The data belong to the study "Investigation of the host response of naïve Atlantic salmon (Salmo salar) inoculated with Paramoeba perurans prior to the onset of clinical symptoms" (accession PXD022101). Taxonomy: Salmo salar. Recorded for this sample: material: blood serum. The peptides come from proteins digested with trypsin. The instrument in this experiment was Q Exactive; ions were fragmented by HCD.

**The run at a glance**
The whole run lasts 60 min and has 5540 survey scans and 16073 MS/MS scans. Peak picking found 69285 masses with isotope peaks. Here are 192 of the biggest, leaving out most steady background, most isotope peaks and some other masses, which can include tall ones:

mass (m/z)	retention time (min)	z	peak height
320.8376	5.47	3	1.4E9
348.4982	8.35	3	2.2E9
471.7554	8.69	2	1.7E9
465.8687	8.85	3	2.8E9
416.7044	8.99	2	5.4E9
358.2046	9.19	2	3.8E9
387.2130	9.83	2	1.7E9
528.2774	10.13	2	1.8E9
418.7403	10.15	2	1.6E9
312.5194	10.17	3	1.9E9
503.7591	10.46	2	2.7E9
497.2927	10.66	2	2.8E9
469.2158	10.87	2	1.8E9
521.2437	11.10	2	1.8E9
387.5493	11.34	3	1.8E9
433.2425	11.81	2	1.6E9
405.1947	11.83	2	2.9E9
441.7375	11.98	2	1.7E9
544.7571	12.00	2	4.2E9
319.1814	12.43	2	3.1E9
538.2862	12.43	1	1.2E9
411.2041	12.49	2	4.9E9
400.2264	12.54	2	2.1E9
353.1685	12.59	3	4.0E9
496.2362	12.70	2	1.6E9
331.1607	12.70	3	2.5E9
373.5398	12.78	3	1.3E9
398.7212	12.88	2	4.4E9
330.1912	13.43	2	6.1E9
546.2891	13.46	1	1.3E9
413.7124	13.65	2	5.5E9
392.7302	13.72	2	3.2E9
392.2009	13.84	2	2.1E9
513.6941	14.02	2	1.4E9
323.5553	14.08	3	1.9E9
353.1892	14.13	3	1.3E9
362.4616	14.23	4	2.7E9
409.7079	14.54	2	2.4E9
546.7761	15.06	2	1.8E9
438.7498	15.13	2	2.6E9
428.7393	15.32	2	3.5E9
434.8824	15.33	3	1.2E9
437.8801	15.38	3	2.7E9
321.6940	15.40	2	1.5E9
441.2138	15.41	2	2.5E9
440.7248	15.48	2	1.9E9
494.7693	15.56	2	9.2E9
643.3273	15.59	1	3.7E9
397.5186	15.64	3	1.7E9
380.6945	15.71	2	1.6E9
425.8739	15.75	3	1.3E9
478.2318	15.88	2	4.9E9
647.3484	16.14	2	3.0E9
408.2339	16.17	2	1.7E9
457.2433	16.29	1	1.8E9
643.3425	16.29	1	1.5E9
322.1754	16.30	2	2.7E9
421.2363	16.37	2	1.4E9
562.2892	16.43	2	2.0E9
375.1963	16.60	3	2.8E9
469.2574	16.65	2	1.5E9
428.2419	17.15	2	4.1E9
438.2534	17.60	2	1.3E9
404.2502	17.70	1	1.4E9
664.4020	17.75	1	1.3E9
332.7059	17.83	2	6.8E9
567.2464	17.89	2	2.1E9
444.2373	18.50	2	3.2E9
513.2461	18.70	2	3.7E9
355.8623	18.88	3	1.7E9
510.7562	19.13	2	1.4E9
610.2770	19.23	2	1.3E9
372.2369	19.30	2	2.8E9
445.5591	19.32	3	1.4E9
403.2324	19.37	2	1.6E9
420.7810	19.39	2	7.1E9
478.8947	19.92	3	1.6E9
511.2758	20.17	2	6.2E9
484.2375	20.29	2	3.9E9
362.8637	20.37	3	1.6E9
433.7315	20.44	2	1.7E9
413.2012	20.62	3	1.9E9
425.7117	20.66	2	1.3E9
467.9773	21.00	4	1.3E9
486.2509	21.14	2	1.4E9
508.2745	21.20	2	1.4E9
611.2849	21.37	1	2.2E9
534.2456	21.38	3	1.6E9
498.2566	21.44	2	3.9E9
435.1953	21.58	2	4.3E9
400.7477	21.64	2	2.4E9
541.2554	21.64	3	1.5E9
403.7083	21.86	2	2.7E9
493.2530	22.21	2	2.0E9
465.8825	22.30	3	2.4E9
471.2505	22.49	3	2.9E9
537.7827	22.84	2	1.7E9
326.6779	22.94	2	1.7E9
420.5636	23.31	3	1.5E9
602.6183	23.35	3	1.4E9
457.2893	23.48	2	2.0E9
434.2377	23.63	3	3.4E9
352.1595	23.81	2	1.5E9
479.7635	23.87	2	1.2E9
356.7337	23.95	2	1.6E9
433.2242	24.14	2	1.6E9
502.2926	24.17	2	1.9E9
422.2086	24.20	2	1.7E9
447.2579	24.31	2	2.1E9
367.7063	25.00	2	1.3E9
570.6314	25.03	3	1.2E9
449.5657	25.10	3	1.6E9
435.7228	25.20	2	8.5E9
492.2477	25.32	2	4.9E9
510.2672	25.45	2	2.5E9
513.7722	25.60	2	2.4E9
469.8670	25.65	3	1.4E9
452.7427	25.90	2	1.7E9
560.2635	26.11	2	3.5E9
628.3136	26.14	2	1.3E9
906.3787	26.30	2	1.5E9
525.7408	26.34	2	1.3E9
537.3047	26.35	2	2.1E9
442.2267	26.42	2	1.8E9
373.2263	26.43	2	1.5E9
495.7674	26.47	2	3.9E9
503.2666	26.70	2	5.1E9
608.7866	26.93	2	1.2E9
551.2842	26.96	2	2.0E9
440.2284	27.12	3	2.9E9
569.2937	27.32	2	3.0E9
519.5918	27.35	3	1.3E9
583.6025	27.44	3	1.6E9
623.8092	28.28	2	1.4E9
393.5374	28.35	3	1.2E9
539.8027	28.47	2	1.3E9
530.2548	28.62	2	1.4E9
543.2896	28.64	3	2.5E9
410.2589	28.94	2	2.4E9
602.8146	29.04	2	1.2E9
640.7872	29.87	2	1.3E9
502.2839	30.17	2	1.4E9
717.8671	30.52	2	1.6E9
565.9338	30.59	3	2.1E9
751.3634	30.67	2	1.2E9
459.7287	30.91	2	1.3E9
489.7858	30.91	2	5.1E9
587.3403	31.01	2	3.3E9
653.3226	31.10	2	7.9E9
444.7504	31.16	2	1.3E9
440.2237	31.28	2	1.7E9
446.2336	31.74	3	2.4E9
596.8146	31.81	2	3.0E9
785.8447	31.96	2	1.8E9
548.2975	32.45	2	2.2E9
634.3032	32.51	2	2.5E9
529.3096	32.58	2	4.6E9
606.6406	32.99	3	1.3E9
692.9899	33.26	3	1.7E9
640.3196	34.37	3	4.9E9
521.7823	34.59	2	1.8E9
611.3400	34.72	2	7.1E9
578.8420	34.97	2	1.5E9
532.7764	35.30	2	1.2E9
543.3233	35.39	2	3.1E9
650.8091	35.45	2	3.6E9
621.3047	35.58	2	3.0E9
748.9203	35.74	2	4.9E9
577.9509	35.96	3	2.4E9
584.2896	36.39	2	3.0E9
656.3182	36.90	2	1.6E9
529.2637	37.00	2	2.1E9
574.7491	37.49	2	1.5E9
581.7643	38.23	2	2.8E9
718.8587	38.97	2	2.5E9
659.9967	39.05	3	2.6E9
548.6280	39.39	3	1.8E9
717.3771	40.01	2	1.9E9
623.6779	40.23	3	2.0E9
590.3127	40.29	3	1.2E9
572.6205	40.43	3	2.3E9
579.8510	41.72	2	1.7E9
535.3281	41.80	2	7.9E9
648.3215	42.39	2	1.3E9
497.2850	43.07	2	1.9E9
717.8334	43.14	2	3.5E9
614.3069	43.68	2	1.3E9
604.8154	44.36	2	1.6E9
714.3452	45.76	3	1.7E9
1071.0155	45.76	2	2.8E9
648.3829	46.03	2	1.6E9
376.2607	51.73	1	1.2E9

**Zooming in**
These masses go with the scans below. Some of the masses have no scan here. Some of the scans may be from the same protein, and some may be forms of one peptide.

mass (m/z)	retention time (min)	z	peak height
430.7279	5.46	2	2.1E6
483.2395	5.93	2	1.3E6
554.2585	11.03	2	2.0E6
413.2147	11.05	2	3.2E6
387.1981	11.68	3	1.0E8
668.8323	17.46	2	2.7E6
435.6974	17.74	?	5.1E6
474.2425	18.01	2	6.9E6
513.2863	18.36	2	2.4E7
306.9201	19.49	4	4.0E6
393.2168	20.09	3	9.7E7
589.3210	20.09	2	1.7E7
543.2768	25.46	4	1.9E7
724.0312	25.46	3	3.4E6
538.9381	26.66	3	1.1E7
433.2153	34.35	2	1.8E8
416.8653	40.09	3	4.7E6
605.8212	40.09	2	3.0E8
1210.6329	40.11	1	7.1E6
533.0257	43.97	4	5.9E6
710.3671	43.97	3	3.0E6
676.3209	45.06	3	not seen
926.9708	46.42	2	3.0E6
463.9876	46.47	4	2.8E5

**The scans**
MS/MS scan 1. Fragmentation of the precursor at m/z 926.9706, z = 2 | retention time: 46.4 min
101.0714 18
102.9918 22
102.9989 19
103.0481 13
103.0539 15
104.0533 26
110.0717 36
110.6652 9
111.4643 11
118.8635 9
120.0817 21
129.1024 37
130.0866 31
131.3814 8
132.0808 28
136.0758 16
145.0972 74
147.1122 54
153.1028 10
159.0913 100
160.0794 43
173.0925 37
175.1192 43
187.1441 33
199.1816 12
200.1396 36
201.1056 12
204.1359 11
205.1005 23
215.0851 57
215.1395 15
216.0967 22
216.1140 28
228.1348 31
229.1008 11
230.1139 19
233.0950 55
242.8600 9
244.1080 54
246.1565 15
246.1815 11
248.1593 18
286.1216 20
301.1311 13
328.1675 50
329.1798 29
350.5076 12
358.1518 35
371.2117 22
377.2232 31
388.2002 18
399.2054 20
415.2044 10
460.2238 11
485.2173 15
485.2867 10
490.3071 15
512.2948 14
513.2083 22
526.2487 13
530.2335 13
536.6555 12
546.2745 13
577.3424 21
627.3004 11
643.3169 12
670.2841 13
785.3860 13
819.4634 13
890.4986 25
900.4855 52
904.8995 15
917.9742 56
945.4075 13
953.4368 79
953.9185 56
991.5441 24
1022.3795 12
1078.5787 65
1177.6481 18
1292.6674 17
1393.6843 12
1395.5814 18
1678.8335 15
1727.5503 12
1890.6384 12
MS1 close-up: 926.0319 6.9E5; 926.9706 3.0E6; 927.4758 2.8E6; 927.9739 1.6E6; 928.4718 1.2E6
Annotated peaks: {"y10": 1078.5787, "b2-18": 215.0851, "prec-18^2+": 917.9742, "b2": 233.0950, "y1": 147.1122, "b3-18": 328.1675, "y1-18": 129.1024, "y1-17": 130.0866, "y3": 377.2232, "internal TIN": 329.1798, "immonium M": 104.0533, "y8": 890.4986, "y9": 991.5441, "a2": 205.1005, "y5": 577.3424, "y11": 1177.6481, "y12": 1292.6674, "y4": 490.3071, "y7": 819.4634, "b4": 460.2238, "y2": 246.1815}
Interpretation: MTINTDVSTAELSIMVK, 99%
Source protein: Complement C3 isoform X1 (LOC106564830, A0A1S3L7F1)

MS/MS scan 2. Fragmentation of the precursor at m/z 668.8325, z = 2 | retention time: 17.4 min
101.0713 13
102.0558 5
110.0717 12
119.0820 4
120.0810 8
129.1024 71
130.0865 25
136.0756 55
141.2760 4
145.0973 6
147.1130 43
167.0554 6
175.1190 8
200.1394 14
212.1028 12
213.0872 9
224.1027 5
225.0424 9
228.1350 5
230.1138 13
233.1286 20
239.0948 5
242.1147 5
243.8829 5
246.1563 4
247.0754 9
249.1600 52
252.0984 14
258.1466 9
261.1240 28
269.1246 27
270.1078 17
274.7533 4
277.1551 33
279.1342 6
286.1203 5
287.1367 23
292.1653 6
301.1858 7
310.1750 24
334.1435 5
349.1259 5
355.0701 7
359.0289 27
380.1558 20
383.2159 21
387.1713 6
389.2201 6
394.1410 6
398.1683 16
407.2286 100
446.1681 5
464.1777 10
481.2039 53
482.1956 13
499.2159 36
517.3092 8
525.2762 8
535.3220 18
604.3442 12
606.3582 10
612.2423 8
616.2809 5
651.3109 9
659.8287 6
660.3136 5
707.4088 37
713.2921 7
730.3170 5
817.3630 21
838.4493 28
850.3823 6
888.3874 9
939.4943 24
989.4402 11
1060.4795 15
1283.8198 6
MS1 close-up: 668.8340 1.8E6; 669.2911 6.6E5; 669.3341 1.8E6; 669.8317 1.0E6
Annotated peaks: {"y3": 407.2286, "y1-18": 129.1024, "immonium Y": 136.0756, "b5-18": 481.2039, "y1": 147.1130, "y6": 707.4088, "b5": 499.2159, "internal PY": 261.1240, "y7": 838.4493, "internal GTQ-18": 269.1246, "y1-17": 130.0865, "y8": 939.4943, "y2": 310.1750, "internal GTQ": 287.1367, "internal PY-28": 233.1286, "b4-18": 380.1558, "y4": 535.3220, "b3": 270.1078, "b4": 398.1683, "internal AK": 200.1394, "b3-18": 252.0984, "immonium Q": 101.0713, "internal TQ": 230.1138, "internal TQ-18": 212.1028, "y5": 606.3582, "b6-18": 612.2423, "y4-18": 517.3092, "y9-18^2+": 525.2762, "b7-18": 713.2921, "internal TAK": 301.1858, "prec-18^2+": 659.8287, "y3-18": 389.2201, "y2-18": 292.1653, "prec-17^2+": 660.3136, "a3": 242.1147, "internal TMT": 334.1435}
Interpretation: (pyro)-QGTQTMTAKPYK, 99%
Source protein: Complement C3 isoform X1 (LOC106564830, A0A1S3L7F1)

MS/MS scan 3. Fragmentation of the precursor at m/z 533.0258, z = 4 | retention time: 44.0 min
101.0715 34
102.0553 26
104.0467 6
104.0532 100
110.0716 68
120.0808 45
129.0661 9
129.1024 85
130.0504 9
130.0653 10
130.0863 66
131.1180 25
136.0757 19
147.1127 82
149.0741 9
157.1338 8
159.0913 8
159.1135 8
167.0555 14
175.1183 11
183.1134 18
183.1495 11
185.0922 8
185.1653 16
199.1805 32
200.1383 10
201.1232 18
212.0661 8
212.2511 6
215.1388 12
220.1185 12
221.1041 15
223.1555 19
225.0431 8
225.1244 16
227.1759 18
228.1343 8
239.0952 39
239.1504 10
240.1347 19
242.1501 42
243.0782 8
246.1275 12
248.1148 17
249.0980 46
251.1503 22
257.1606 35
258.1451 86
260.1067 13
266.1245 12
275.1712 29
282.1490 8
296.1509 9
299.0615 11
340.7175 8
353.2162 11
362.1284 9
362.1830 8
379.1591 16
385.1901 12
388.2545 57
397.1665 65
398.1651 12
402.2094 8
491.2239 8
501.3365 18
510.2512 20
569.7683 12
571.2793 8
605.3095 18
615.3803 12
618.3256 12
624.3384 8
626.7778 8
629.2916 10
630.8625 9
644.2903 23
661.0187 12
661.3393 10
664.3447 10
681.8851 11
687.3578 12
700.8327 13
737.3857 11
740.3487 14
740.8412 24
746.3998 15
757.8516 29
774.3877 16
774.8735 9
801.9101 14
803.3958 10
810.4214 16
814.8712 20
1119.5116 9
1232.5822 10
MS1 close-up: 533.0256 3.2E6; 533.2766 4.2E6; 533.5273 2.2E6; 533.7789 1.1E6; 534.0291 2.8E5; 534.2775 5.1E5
Annotated peaks: {"immonium M": 104.0532, "y2-17": 258.1451, "y1-18": 129.1024, "y1": 147.1127, "immonium H": 110.0716, "y1-17": 130.0863, "b3": 397.1665, "y3": 388.2545, "immonium F": 120.0808, "internal LQ": 242.1501, "y2-18": 257.1606, "immonium Q": 101.0715, "internal LL-28": 199.1805, "b12^2+": 757.8516, "y2": 275.1712, "immonium E": 102.0553, "b10^2+": 644.2903, "internal HI": 251.1503, "b4": 510.2512, "b13^2+": 814.8712, "internal HI-28": 223.1555, "internal LL": 227.1759, "y4": 501.3365, "y13^2+": 810.4214, "b3-18": 379.1591, "y13-17^2+": 801.9101, "b11^2+": 700.8327, "b2": 260.1067, "internal QH": 266.1245, "y5": 615.3803, "y12-17^2+": 737.3857, "internal IN-28": 200.1383, "y10^2+": 630.8625, "b2-17": 243.0782, "internal IN": 228.1343}
Interpretation: MQHIEETFRDINNLLQK, 99%
Source protein: Complement C3 isoform X1 (LOC106564830, A0A1S3L7F1)

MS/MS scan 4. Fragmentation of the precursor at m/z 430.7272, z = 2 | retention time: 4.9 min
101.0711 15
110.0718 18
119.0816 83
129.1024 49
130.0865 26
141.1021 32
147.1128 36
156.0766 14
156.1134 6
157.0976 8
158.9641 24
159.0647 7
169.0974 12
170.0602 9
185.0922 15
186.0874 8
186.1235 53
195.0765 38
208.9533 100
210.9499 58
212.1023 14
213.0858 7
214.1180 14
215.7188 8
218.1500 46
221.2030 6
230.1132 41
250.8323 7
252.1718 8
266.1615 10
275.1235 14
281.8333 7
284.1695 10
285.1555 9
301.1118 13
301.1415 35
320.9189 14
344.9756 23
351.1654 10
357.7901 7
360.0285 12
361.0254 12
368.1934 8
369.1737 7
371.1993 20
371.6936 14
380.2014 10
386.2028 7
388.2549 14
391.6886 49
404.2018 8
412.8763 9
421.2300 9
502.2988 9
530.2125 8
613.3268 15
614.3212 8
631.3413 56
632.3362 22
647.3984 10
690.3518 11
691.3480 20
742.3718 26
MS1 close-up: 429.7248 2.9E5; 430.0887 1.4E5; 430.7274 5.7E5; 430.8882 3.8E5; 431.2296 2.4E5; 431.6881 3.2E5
Annotated peaks: {"y6": 631.3413, "y1-18": 129.1024, "y2": 218.1500, "b2": 230.1132, "y1": 147.1128, "y7-17": 742.3718, "y1-17": 130.0865, "y7-18^2+": 371.1993, "y6-18": 613.3268, "immonium Q": 101.0711, "y4": 388.2549, "b2-18": 212.1023, "y7-17^2+": 371.6936, "internal ENG": 301.1118, "y7^2+": 380.2014, "y5": 502.2988, "internal NGI": 285.1555, "b2-17": 213.0858}
Interpretation: TQENGIAK, 99%
Source protein: Complement C3 isoform X1 (LOC106564830, A0A1S3L7F1)

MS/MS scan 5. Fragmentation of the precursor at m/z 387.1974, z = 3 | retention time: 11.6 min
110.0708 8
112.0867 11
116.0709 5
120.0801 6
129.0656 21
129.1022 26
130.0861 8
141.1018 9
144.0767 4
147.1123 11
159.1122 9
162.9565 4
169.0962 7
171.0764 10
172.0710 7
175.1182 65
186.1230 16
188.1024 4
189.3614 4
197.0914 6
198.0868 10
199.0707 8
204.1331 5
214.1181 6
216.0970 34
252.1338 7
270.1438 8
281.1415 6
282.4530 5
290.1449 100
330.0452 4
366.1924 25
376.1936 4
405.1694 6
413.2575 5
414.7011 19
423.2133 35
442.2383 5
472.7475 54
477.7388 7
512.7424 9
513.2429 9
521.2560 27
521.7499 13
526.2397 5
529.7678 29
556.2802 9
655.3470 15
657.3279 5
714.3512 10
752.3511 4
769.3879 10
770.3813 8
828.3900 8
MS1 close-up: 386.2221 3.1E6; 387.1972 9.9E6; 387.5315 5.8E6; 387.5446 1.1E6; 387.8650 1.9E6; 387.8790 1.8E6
Annotated peaks: {"y2": 290.1449, "y1": 175.1182, "y8^2+": 472.7475, "y7^2+": 423.2133, "b2": 216.0970, "y9^2+": 529.7678, "y9-17^2+": 521.2560, "y6^2+": 366.1924, "y7-17^2+": 414.7011, "internal NV-28": 186.1230, "immonium R-17": 112.0867, "y6-17": 714.3512, "b2-18": 198.0868, "b2-17": 199.0707, "y7-17": 828.3900, "internal NG": 172.0710, "y3": 405.1694, "y4^2+": 281.1415, "internal NV": 214.1181, "internal GLRD": 442.2383, "y5-17": 657.3279, "internal NG-28": 144.0767, "a2": 188.1024}
Interpretation: TNVNGLRDDR, 99%
Source protein: Complement C3 isoform X1 (LOC106564830, A0A1S3L7F1)

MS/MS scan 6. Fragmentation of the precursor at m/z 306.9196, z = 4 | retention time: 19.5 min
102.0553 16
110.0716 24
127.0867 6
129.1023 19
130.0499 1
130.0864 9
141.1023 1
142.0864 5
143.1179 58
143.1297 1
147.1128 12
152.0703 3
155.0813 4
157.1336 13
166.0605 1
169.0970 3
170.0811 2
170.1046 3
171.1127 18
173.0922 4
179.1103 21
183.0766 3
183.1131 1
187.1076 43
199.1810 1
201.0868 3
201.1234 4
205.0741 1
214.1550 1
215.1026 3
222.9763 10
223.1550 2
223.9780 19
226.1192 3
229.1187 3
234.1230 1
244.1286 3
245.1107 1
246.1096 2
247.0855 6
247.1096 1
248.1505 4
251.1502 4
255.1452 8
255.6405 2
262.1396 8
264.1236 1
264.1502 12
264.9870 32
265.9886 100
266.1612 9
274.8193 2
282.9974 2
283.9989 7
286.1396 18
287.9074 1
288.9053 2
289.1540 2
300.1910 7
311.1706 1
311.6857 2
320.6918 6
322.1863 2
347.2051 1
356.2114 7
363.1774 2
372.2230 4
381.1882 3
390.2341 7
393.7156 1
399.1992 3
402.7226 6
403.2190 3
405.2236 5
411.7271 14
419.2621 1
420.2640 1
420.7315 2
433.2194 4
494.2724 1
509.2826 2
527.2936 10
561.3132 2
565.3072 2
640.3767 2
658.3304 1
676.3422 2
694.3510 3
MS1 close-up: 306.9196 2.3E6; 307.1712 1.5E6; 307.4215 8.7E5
Annotated peaks: {"a2": 143.1179, "y3-17^2+": 187.1076, "immonium H": 110.0716, "y1-18": 129.1023, "b3": 286.1396, "b2": 171.1127, "immonium E": 102.0553, "y7-18^2+": 411.7271, "y1": 147.1128, "y4^2+": 264.1502, "y4": 527.2936, "internal HK": 266.1612, "y1-17": 130.0864, "y4-18^2+": 255.1452, "y2": 262.1396, "y3": 390.2341, "y6^2+": 356.2114, "y5^2+": 320.6918, "internal ID-28": 201.1234, "internal LH": 251.1502, "internal EA-28": 173.0922, "y3-18": 372.2230, "y2-18": 244.1286, "internal ID": 229.1187, "internal EA": 201.0868, "internal DV": 215.1026, "internal HKD": 381.1882, "internal EA-18": 183.0766, "y5": 640.3767, "y7^2+": 420.7315, "y4-18": 509.2826, "y4-17^2+": 255.6405, "internal ALH": 322.1863, "y5-18^2+": 311.6857, "internal LH-28": 223.1550, "internal LHKD": 494.2724, "y2-17": 245.1107, "y6-18^2+": 347.2051}
Interpretation: GIDVEALHKDK, 99%
Source protein: Complement C3 isoform X1 (LOC106564830, A0A1S3L7F1)

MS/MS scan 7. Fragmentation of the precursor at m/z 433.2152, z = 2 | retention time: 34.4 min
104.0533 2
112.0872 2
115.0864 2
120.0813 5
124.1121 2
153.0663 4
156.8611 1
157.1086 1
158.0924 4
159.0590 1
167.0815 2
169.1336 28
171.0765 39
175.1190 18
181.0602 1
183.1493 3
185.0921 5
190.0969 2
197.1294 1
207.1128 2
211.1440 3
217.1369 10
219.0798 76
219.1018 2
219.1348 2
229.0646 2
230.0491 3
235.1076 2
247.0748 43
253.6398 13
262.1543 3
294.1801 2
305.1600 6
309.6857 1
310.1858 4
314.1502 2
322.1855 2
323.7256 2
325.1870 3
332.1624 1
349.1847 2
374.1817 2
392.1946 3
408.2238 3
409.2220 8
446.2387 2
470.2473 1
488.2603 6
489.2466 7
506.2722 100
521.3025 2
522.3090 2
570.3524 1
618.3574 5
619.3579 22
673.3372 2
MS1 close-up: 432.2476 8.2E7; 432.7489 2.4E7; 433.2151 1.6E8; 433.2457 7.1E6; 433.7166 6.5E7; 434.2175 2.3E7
Annotated peaks: {"y4": 506.2722, "a2": 219.0798, "b2": 247.0748, "y5": 619.3579, "y1": 175.1190, "y4^2+": 253.6398, "y3": 409.2220, "y4-17": 489.2466, "y2-17": 305.1600, "y4-18": 488.2603, "internal PS": 185.0921, "immonium F": 120.0813, "y1-17": 158.0924, "y5^2+": 310.1858, "y3-17": 392.1946, "internal IP-28": 183.1493, "internal IP": 211.1440, "internal PS-18": 167.0815, "y2": 322.1855, "b2-18": 229.0646, "immonium M": 104.0533, "internal SF-28": 207.1128, "internal SF": 235.1076, "immonium R-17": 112.0872, "y1-18": 157.1086, "a3": 332.1624}
Interpretation: DMIPSFR, 50% / DMLPSFR, 50%
I/L variants: identical fragment masses.
Source protein: Complement C3 isoform X1 (LOC106564830, A0A1S3L7F1)

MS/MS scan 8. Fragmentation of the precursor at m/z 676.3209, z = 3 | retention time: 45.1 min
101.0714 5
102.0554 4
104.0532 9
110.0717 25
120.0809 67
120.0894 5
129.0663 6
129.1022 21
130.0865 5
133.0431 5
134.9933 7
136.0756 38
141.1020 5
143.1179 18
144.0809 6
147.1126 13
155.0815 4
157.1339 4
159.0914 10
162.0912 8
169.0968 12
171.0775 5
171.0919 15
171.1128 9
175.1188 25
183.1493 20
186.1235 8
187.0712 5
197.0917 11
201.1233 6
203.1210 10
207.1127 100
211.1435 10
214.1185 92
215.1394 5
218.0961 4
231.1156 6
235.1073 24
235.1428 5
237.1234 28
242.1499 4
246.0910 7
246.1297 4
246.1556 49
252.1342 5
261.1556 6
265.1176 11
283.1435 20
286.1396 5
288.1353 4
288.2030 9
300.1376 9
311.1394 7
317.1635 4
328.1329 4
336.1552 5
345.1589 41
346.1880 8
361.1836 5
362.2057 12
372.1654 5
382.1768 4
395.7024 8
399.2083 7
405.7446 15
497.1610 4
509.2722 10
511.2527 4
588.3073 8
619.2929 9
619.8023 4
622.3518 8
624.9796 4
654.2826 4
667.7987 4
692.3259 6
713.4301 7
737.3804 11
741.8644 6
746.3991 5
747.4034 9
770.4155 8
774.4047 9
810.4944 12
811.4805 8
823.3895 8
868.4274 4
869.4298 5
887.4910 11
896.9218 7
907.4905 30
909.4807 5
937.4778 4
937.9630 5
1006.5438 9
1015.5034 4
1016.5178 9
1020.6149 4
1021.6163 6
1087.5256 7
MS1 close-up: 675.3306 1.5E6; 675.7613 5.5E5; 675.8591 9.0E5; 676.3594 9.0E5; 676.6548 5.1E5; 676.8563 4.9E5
Annotated peaks: {"a2": 207.1127, "immonium F": 120.0809, "y2": 246.1556, "immonium Y": 136.0756, "immonium H": 110.0717, "y1": 175.1188, "b2": 235.1073, "y8": 887.4910, "y7": 774.4047, "y9": 1016.5178, "y14^2+": 823.3895, "y5": 588.3073, "y15^2+": 896.9218, "y13^2+": 741.8644, "y12^2+": 692.3259, "y3": 361.1836, "internal DDHE": 497.1610, "immonium E": 102.0554, "b3": 382.1768}
Interpretation: SFFYVDDHELSVNIDAR, 99%
Source protein: Complement C3 isoform X1 (LOC106564830, A0A1S3L7F1)

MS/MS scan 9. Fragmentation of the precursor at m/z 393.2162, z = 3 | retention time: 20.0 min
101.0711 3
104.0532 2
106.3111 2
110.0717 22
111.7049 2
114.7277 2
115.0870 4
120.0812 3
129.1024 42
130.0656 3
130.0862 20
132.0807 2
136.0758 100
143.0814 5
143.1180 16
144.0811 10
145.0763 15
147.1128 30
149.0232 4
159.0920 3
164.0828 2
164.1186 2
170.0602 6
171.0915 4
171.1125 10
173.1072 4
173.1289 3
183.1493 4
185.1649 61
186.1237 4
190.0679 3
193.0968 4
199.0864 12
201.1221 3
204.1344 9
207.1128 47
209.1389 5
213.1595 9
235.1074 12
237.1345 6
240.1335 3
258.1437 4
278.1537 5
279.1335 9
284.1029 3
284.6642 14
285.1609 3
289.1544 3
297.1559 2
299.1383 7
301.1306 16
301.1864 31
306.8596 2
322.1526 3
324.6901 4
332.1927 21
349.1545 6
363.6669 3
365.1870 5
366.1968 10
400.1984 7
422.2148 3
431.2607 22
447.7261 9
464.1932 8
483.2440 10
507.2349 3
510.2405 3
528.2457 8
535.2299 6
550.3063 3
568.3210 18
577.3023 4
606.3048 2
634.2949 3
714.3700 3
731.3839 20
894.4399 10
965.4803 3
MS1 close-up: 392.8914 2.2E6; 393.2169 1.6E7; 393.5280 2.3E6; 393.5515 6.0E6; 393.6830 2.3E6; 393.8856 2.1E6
Annotated peaks: {"immonium Y": 136.0758, "a2": 185.1649, "internal AY-28": 207.1128, "y1-18": 129.1024, "y1": 147.1128, "y4": 431.2607, "immonium H": 110.0717, "y3": 332.1927, "y1-17": 130.0862, "y6": 731.3839, "y5": 568.3210, "internal VA-28": 143.1180, "internal YH": 301.1306, "y5^2+": 284.6642, "internal AY": 235.1074, "y8^2+": 483.2440, "y6^2+": 366.1968, "internal VA": 171.1125, "y7": 894.4399, "b2": 213.1595, "y7^2+": 447.7261, "internal YYH": 464.1932, "internal YHV": 400.1984, "internal HV": 237.1345, "internal AYYH": 535.2299, "b6-18^2+": 365.1870, "internal HV-28": 209.1389, "y2-17": 258.1437, "immonium Q": 101.0711, "internal HVGQ": 422.2148, "y8": 965.4803}
Interpretation: IVAYYHVGQK, 99%
Source protein: Complement C3 isoform X1 (LOC106564830, A0A1S3L7F1)

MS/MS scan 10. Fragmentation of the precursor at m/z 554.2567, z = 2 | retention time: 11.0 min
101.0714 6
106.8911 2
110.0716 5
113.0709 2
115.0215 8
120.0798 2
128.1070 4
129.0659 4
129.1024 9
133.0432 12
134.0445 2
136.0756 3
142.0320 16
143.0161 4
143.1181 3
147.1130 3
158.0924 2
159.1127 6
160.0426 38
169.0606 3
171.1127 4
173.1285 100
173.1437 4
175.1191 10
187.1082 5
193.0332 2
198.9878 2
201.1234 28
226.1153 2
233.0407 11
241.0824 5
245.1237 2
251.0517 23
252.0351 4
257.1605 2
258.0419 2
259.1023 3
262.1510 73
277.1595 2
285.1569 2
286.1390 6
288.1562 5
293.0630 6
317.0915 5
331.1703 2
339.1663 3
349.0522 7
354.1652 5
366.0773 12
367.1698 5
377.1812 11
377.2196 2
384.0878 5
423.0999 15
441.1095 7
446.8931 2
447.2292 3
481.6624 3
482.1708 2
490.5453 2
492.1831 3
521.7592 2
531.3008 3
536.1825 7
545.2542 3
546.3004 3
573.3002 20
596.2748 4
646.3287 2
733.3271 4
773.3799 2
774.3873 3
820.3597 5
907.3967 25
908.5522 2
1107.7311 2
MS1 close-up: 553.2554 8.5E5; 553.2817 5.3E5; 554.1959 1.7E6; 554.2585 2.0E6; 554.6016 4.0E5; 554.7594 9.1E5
Annotated peaks: {"a2": 173.1285, "y2": 262.1510, "b2": 201.1234, "y8": 907.3967, "y5": 573.3002, "immonium C(cam)": 133.0432, "y3": 377.1812, "y1": 175.1191, "internal VS-28": 159.1127, "internal VS": 187.1082, "y7": 820.3597, "y6^2+": 367.1698, "b3": 288.1562, "y6": 733.3271, "prec-18^2+": 545.2542, "y1-17": 158.0924, "y2-17": 245.1237, "immonium C(cam) M+1": 134.0445}
Interpretation: TVSSC(cam)PVN(deam)SR, 99%
Source protein: Complement C3 isoform X1 (LOC106564830, A0A1S3L7F1)

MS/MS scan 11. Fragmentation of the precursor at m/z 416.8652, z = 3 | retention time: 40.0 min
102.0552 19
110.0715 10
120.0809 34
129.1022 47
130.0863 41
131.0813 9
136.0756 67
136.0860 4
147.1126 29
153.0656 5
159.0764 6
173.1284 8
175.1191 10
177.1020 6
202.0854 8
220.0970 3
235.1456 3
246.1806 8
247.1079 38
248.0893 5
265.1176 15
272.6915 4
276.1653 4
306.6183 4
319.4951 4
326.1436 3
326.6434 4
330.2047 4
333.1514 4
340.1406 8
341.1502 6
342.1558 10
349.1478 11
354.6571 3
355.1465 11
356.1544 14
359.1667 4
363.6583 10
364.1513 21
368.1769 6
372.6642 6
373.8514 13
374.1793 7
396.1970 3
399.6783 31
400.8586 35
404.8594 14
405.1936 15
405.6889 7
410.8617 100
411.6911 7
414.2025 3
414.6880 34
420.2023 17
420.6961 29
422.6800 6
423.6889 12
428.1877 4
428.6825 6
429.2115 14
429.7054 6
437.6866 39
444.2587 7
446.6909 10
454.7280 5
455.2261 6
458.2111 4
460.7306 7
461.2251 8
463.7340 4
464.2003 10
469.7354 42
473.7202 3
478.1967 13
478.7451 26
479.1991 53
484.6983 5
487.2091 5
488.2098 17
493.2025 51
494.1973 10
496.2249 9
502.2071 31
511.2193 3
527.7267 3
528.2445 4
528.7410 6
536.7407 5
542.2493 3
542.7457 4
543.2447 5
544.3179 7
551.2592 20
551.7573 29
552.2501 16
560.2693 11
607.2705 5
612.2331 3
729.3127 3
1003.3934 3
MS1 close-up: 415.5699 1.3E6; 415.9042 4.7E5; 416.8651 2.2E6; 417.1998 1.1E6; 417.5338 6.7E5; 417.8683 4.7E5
Annotated peaks: {"prec-18^3+": 410.8617, "immonium Y": 136.0756, "y1-18": 129.1022, "y8-18^2+": 469.7354, "y1-17": 130.0863, "immonium F": 120.0809, "y1": 147.1126, "y7-17^2+": 420.6961, "y9-17^2+": 551.7573, "y8^2+": 478.7451, "y6-17^2+": 364.1513, "y9-18^2+": 551.2592, "a1": 102.0552, "y7-18^2+": 420.2023, "a2": 265.1176, "y7^2+": 429.2115, "y9^3+": 373.8514, "y9^2+": 560.2693, "y6-18^2+": 363.6583, "y2": 246.1806, "y6^2+": 372.6642, "y8^3+": 319.4951, "b8": 1003.3934}
Interpretation: EYVLPSFEVK with a calcium ion in place of two protons (+37.947 Da) (unlocalised), 90%
Source protein: Complement C3 isoform X1 (LOC106564830, A0A1S3L7F1)

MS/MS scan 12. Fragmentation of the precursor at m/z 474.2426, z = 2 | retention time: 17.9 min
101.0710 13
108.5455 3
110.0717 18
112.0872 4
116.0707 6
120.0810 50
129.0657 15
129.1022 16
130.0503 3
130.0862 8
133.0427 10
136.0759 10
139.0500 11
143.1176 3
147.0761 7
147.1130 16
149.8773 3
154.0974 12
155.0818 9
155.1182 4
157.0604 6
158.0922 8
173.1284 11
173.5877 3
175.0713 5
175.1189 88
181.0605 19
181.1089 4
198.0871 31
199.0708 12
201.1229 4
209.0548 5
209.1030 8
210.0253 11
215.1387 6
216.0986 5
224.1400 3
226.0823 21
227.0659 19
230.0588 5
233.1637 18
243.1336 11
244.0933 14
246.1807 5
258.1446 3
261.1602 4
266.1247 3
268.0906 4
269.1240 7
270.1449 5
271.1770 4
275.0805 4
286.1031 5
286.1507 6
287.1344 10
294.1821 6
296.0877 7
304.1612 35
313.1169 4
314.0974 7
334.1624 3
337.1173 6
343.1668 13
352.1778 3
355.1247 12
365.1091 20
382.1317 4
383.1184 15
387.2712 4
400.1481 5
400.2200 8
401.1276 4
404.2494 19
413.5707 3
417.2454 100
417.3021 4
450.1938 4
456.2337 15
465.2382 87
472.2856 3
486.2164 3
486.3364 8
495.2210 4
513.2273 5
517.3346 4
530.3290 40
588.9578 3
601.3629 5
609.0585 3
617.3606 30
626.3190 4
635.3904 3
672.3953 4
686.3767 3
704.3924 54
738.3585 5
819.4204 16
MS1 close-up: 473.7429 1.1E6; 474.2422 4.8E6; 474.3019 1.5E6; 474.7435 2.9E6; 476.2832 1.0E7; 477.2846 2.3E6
Annotated peaks: {"y3": 417.2454, "y1": 175.1189, "prec-18^2+": 465.2382, "y6": 704.3924, "y4": 530.3290, "y2": 304.1612, "y5": 617.3606, "b2-18": 226.0823, "b2-17": 227.0659, "y7": 819.4204, "b2": 244.0933, "a1": 101.0710, "internal SI-28": 173.1284, "internal LE": 243.1336, "y2-17": 287.1344, "y3-17": 400.2200, "y1-17": 158.0922, "b3-17": 314.0974, "internal SS-28": 147.0761, "internal LE-28": 215.1387, "internal SS-18": 157.0604, "y2-18": 286.1507, "internal SS": 175.0713, "a2": 216.0986, "b5-18": 513.2273, "b4-18": 400.1481, "b4-17": 401.1276, "immonium R-17": 112.0872, "b3-18": 313.1169, "internal SI": 201.1229, "b6-18": 626.3190, "y6-18": 686.3767}
Interpretation: QDSSILER, 99%
Source protein: Vitamin K-dependent protein S isoform X1 (LOC106612582, A0A1S3SYC9)

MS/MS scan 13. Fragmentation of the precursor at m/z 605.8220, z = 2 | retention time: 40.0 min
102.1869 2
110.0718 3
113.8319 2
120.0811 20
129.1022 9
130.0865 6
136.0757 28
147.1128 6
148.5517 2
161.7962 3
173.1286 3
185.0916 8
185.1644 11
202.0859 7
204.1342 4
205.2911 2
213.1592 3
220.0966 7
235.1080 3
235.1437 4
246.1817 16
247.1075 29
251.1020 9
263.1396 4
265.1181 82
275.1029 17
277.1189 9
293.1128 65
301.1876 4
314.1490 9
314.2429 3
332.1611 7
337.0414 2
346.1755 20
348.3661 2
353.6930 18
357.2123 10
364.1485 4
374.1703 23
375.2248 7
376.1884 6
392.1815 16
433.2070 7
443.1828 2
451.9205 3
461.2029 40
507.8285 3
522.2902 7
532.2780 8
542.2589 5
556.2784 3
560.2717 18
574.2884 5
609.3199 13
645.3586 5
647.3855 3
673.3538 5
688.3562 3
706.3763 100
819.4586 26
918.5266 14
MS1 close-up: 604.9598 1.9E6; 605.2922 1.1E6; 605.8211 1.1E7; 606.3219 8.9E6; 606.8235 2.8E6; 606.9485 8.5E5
Against scan 11, the neutral mass is about 37.94 Da lighter. Shared peaks include that scan's y1 and y2. Moved by the same mass, divided by the ion's charge: scan 11's y6^2+ to 353.6930.
Annotated peaks: {"y6": 706.3763, "a2": 265.1181, "b2": 293.1128, "internal PSFE": 461.2029, "immonium Y": 136.0757, "y7": 819.4586, "b3-18": 374.1703, "immonium F": 120.0811, "internal PSFEV": 560.2717, "y6^2+": 353.6930, "b2-18": 275.1029, "b3": 392.1815, "y2": 246.1817, "y8": 918.5266, "y5": 609.3199, "internal VL-28": 185.1644, "y3-18": 357.2123, "y1-18": 129.1022, "internal PSF-18": 314.1490, "internal FE": 277.1189, "internal PS": 185.0916, "y4": 522.2902, "internal PSF": 332.1611, "y3": 375.2248, "internal FEV": 376.1884, "y1-17": 130.0865, "y1": 147.1128, "internal YV": 263.1396, "internal YV-28": 235.1437, "internal SFE": 364.1485, "y6-18": 688.3562, "internal SF": 235.1080, "internal VL": 213.1592}
Interpretation: EYVLPSFEVK, 99%
Source protein: Complement C3 isoform X1 (LOC106564830, A0A1S3L7F1)

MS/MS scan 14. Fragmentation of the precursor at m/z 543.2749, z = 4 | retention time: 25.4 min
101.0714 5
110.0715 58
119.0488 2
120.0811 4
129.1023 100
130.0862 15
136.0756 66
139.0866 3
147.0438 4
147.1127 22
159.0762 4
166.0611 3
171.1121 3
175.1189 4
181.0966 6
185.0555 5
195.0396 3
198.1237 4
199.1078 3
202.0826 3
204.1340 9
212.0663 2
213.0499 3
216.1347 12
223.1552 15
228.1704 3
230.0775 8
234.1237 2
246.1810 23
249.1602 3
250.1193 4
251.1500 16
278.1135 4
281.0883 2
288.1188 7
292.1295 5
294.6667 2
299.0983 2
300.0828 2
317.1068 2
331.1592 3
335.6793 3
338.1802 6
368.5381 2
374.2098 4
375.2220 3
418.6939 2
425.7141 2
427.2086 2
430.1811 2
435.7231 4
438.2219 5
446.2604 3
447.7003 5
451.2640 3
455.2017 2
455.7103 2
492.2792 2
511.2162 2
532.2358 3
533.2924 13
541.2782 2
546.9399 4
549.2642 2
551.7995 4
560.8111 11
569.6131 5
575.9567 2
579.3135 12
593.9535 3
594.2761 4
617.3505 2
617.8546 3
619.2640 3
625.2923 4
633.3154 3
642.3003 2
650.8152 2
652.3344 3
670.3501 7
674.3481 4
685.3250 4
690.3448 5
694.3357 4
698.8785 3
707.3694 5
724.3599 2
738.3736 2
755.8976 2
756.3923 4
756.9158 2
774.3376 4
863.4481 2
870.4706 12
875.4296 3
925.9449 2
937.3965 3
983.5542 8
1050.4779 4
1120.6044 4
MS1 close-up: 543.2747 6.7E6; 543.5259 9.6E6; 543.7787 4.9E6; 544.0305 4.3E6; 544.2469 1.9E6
Annotated peaks: {"y1-18": 129.1023, "immonium Y": 136.0756, "immonium H": 110.0715, "y2": 246.1810, "y1": 147.1127, "internal IH": 251.1500, "internal IH-28": 223.1552, "y1-17": 130.0862, "y5": 533.2924, "b2": 216.1347, "y8": 870.4706, "y10^2+": 560.8111, "y9": 983.5542, "internal DN": 230.0775, "y6": 670.3501, "internal SAE": 288.1188, "internal HIS": 338.1802, "immonium Q": 101.0714, "b7": 774.3376, "b2-18": 198.1237, "b12-18^2+": 685.3250, "internal NY-28": 250.1193, "internal NY": 278.1135, "y10": 1120.6044, "internal SA": 159.0762, "y10^3+": 374.2098, "y10-18^2+": 551.7995, "b9": 1050.4779, "b10^2+": 594.2761, "y13^2+ M+1": 756.3923, "b12^2+": 694.3357, "y6^2+": 335.6793, "y11^2+ M+1": 617.8546, "b8": 937.3965, "y12^2+": 698.8785, "y4": 446.2604, "y3": 375.2220, "internal IHIS": 451.2640, "b5": 532.2358, "b2-17": 199.1078, "internal NS": 202.0826, "y2-18": 228.1704, "b3": 331.1592, "y17^3+": 652.3344, "y9^2+": 492.2792, "b17^3+": 642.3003, "y11^2+": 617.3505, "b11^2+": 650.8152, "y13^2+": 755.8976, "internal DNS": 317.1068, "internal DNS-18": 299.0983, "y15^2+": 863.4481}
Interpretation: SKDNSQNYIHISIHSAEVK, 99%
Source protein: Complement C3 isoform X1 (LOC106564830, A0A1S3L7F1)

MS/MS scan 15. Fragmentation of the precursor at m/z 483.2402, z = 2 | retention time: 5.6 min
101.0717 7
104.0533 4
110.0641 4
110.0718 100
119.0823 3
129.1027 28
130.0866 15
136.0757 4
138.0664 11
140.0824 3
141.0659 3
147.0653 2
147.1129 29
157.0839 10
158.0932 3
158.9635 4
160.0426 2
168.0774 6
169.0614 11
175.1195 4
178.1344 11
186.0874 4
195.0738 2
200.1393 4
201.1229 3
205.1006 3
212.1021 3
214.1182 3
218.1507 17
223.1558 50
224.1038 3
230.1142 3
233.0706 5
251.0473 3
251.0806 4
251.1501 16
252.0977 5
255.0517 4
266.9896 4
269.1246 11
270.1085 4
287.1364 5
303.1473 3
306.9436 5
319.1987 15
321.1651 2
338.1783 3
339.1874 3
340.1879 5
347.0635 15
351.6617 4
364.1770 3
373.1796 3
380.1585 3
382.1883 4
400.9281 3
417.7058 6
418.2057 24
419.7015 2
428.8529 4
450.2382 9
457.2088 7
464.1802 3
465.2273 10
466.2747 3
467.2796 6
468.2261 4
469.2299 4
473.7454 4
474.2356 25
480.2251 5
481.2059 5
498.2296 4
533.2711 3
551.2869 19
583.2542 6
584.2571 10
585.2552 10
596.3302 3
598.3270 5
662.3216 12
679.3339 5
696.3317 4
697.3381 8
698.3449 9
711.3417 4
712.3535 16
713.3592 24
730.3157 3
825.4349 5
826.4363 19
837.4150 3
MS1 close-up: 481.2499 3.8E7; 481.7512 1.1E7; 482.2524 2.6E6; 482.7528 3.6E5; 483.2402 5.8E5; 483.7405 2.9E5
Annotated peaks: {"y1": 147.1129, "y1-18": 129.1027, "prec-18^2+": 474.2356, "y5": 551.2869, "y2": 218.1507, "y1-17": 130.0866, "y3": 319.1987, "y6-17": 662.3216, "b2-17": 169.0614, "b3-18": 269.1246, "y4": 450.2382, "a1": 101.0717, "b2-18": 168.0774, "b3": 287.1364, "b5-18": 498.2296, "b2": 186.0874, "b3-17": 270.1085, "y7-17^2+": 382.1883, "immonium M": 104.0533, "y2-18": 200.1393, "y5-18": 533.2711, "y8": 837.4150, "y2-17": 201.1229, "b7-18": 730.3157, "a2": 158.0932}
Interpretation: QGTQTMTAK, 99%
Source protein: Complement C3 isoform X1 (LOC106564830, A0A1S3L7F1)

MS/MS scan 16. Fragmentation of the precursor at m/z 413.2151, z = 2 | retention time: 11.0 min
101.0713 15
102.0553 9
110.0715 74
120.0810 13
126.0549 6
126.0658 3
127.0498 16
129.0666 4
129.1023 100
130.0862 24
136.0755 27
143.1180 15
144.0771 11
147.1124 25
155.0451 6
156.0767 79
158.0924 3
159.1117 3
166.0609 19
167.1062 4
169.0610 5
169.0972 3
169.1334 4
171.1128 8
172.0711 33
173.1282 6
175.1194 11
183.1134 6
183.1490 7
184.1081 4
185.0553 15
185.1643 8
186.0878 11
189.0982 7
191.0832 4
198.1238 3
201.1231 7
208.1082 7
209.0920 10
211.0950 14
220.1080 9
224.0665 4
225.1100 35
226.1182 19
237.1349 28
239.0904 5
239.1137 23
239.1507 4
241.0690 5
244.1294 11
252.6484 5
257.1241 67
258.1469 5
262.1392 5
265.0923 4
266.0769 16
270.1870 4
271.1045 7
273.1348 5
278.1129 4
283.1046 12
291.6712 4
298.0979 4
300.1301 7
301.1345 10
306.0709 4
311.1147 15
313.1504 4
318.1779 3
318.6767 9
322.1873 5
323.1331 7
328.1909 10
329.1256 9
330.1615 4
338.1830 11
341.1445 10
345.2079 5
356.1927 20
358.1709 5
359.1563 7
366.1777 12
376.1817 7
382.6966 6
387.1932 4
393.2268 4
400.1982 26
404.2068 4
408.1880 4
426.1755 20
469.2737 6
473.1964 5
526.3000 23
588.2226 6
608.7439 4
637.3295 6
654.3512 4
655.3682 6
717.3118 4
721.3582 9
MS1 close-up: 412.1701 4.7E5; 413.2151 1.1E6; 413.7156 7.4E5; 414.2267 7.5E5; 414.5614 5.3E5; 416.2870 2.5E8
Annotated peaks: {"y1": 156.0767, "immonium H": 110.0715, "y2": 257.1241, "b2": 172.0711, "y5": 526.3000, "y2-18": 239.1137, "y3": 356.1927, "immonium Q": 101.0713, "b3-17": 283.1046, "y3-18": 338.1830, "a2": 144.0771, "y6-18^2+": 318.6767, "b3": 300.1301, "y4": 469.2737, "b2-17": 155.0451, "y6-17": 637.3295, "y6": 654.3512, "prec-18^2+": 404.2068}
Interpretation: NGQGLVTH, 99%
Source protein: Complement C3 isoform X1 (LOC106564830, A0A1S3L7F1)

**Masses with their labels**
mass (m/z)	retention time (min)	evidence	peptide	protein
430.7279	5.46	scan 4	TQENGIAK	Complement C3 isoform X1 (A0A1S3L7F1)
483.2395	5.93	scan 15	QGTQTMTAK	Complement C3 isoform X1 (A0A1S3L7F1)
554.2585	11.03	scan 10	TVSSC(cam)PVN(deam)SR	Complement C3 isoform X1 (A0A1S3L7F1)
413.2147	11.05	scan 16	NGQGLVTH	Complement C3 isoform X1 (A0A1S3L7F1)
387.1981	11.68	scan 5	TNVNGLRDDR	Complement C3 isoform X1 (A0A1S3L7F1)
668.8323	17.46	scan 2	(pyro)-QGTQTMTAKPYK	Complement C3 isoform X1 (A0A1S3L7F1)
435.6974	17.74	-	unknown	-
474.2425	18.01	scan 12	QDSSILER	Vitamin K-dependent protein S isoform X1 (A0A1S3SYC9)
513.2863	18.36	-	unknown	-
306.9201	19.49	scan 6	GIDVEALHKDK	Complement C3 isoform X1 (A0A1S3L7F1)
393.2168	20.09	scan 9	IVAYYHVGQK	Complement C3 isoform X1 (A0A1S3L7F1)
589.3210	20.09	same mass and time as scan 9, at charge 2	IVAYYHVGQK	Complement C3 isoform X1 (A0A1S3L7F1)
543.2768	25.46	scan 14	SKDNSQNYIHISIHSAEVK	Complement C3 isoform X1 (A0A1S3L7F1)
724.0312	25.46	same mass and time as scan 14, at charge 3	SKDNSQNYIHISIHSAEVK	Complement C3 isoform X1 (A0A1S3L7F1)
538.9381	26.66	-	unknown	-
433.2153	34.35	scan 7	DMIPSFR (I or L uncertain)	Complement C3 isoform X1 (A0A1S3L7F1)
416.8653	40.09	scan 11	EYVLPSFEVK + a calcium ion in place of two protons (+37.947 Da) (site open)	Complement C3 isoform X1 (A0A1S3L7F1)
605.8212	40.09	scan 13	EYVLPSFEVK	Complement C3 isoform X1 (A0A1S3L7F1)
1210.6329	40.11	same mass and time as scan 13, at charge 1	EYVLPSFEVK	Complement C3 isoform X1 (A0A1S3L7F1)
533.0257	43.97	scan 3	MQHIEETFRDINNLLQK	Complement C3 isoform X1 (A0A1S3L7F1)
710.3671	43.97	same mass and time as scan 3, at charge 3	MQHIEETFRDINNLLQK	Complement C3 isoform X1 (A0A1S3L7F1)
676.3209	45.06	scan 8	SFFYVDDHELSVNIDAR	Complement C3 isoform X1 (A0A1S3L7F1)
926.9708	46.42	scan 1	MTINTDVSTAELSIMVK	Complement C3 isoform X1 (A0A1S3L7F1)
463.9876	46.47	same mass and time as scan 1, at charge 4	MTINTDVSTAELSIMVK	Complement C3 isoform X1 (A0A1S3L7F1)

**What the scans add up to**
- Scans 1, 2, 3, 4, 5, 6, 7, 8, 9, 10, 11, 13, 14, 15 and 16: 14 peptides of Complement C3 isoform X1 (LOC106564830, A0A1S3L7F1). These scans cover residues 226-235, 241-257, 303-319, 383-393, 399-464, 508-515, 522-538 and 651-660 of its 1652 residues.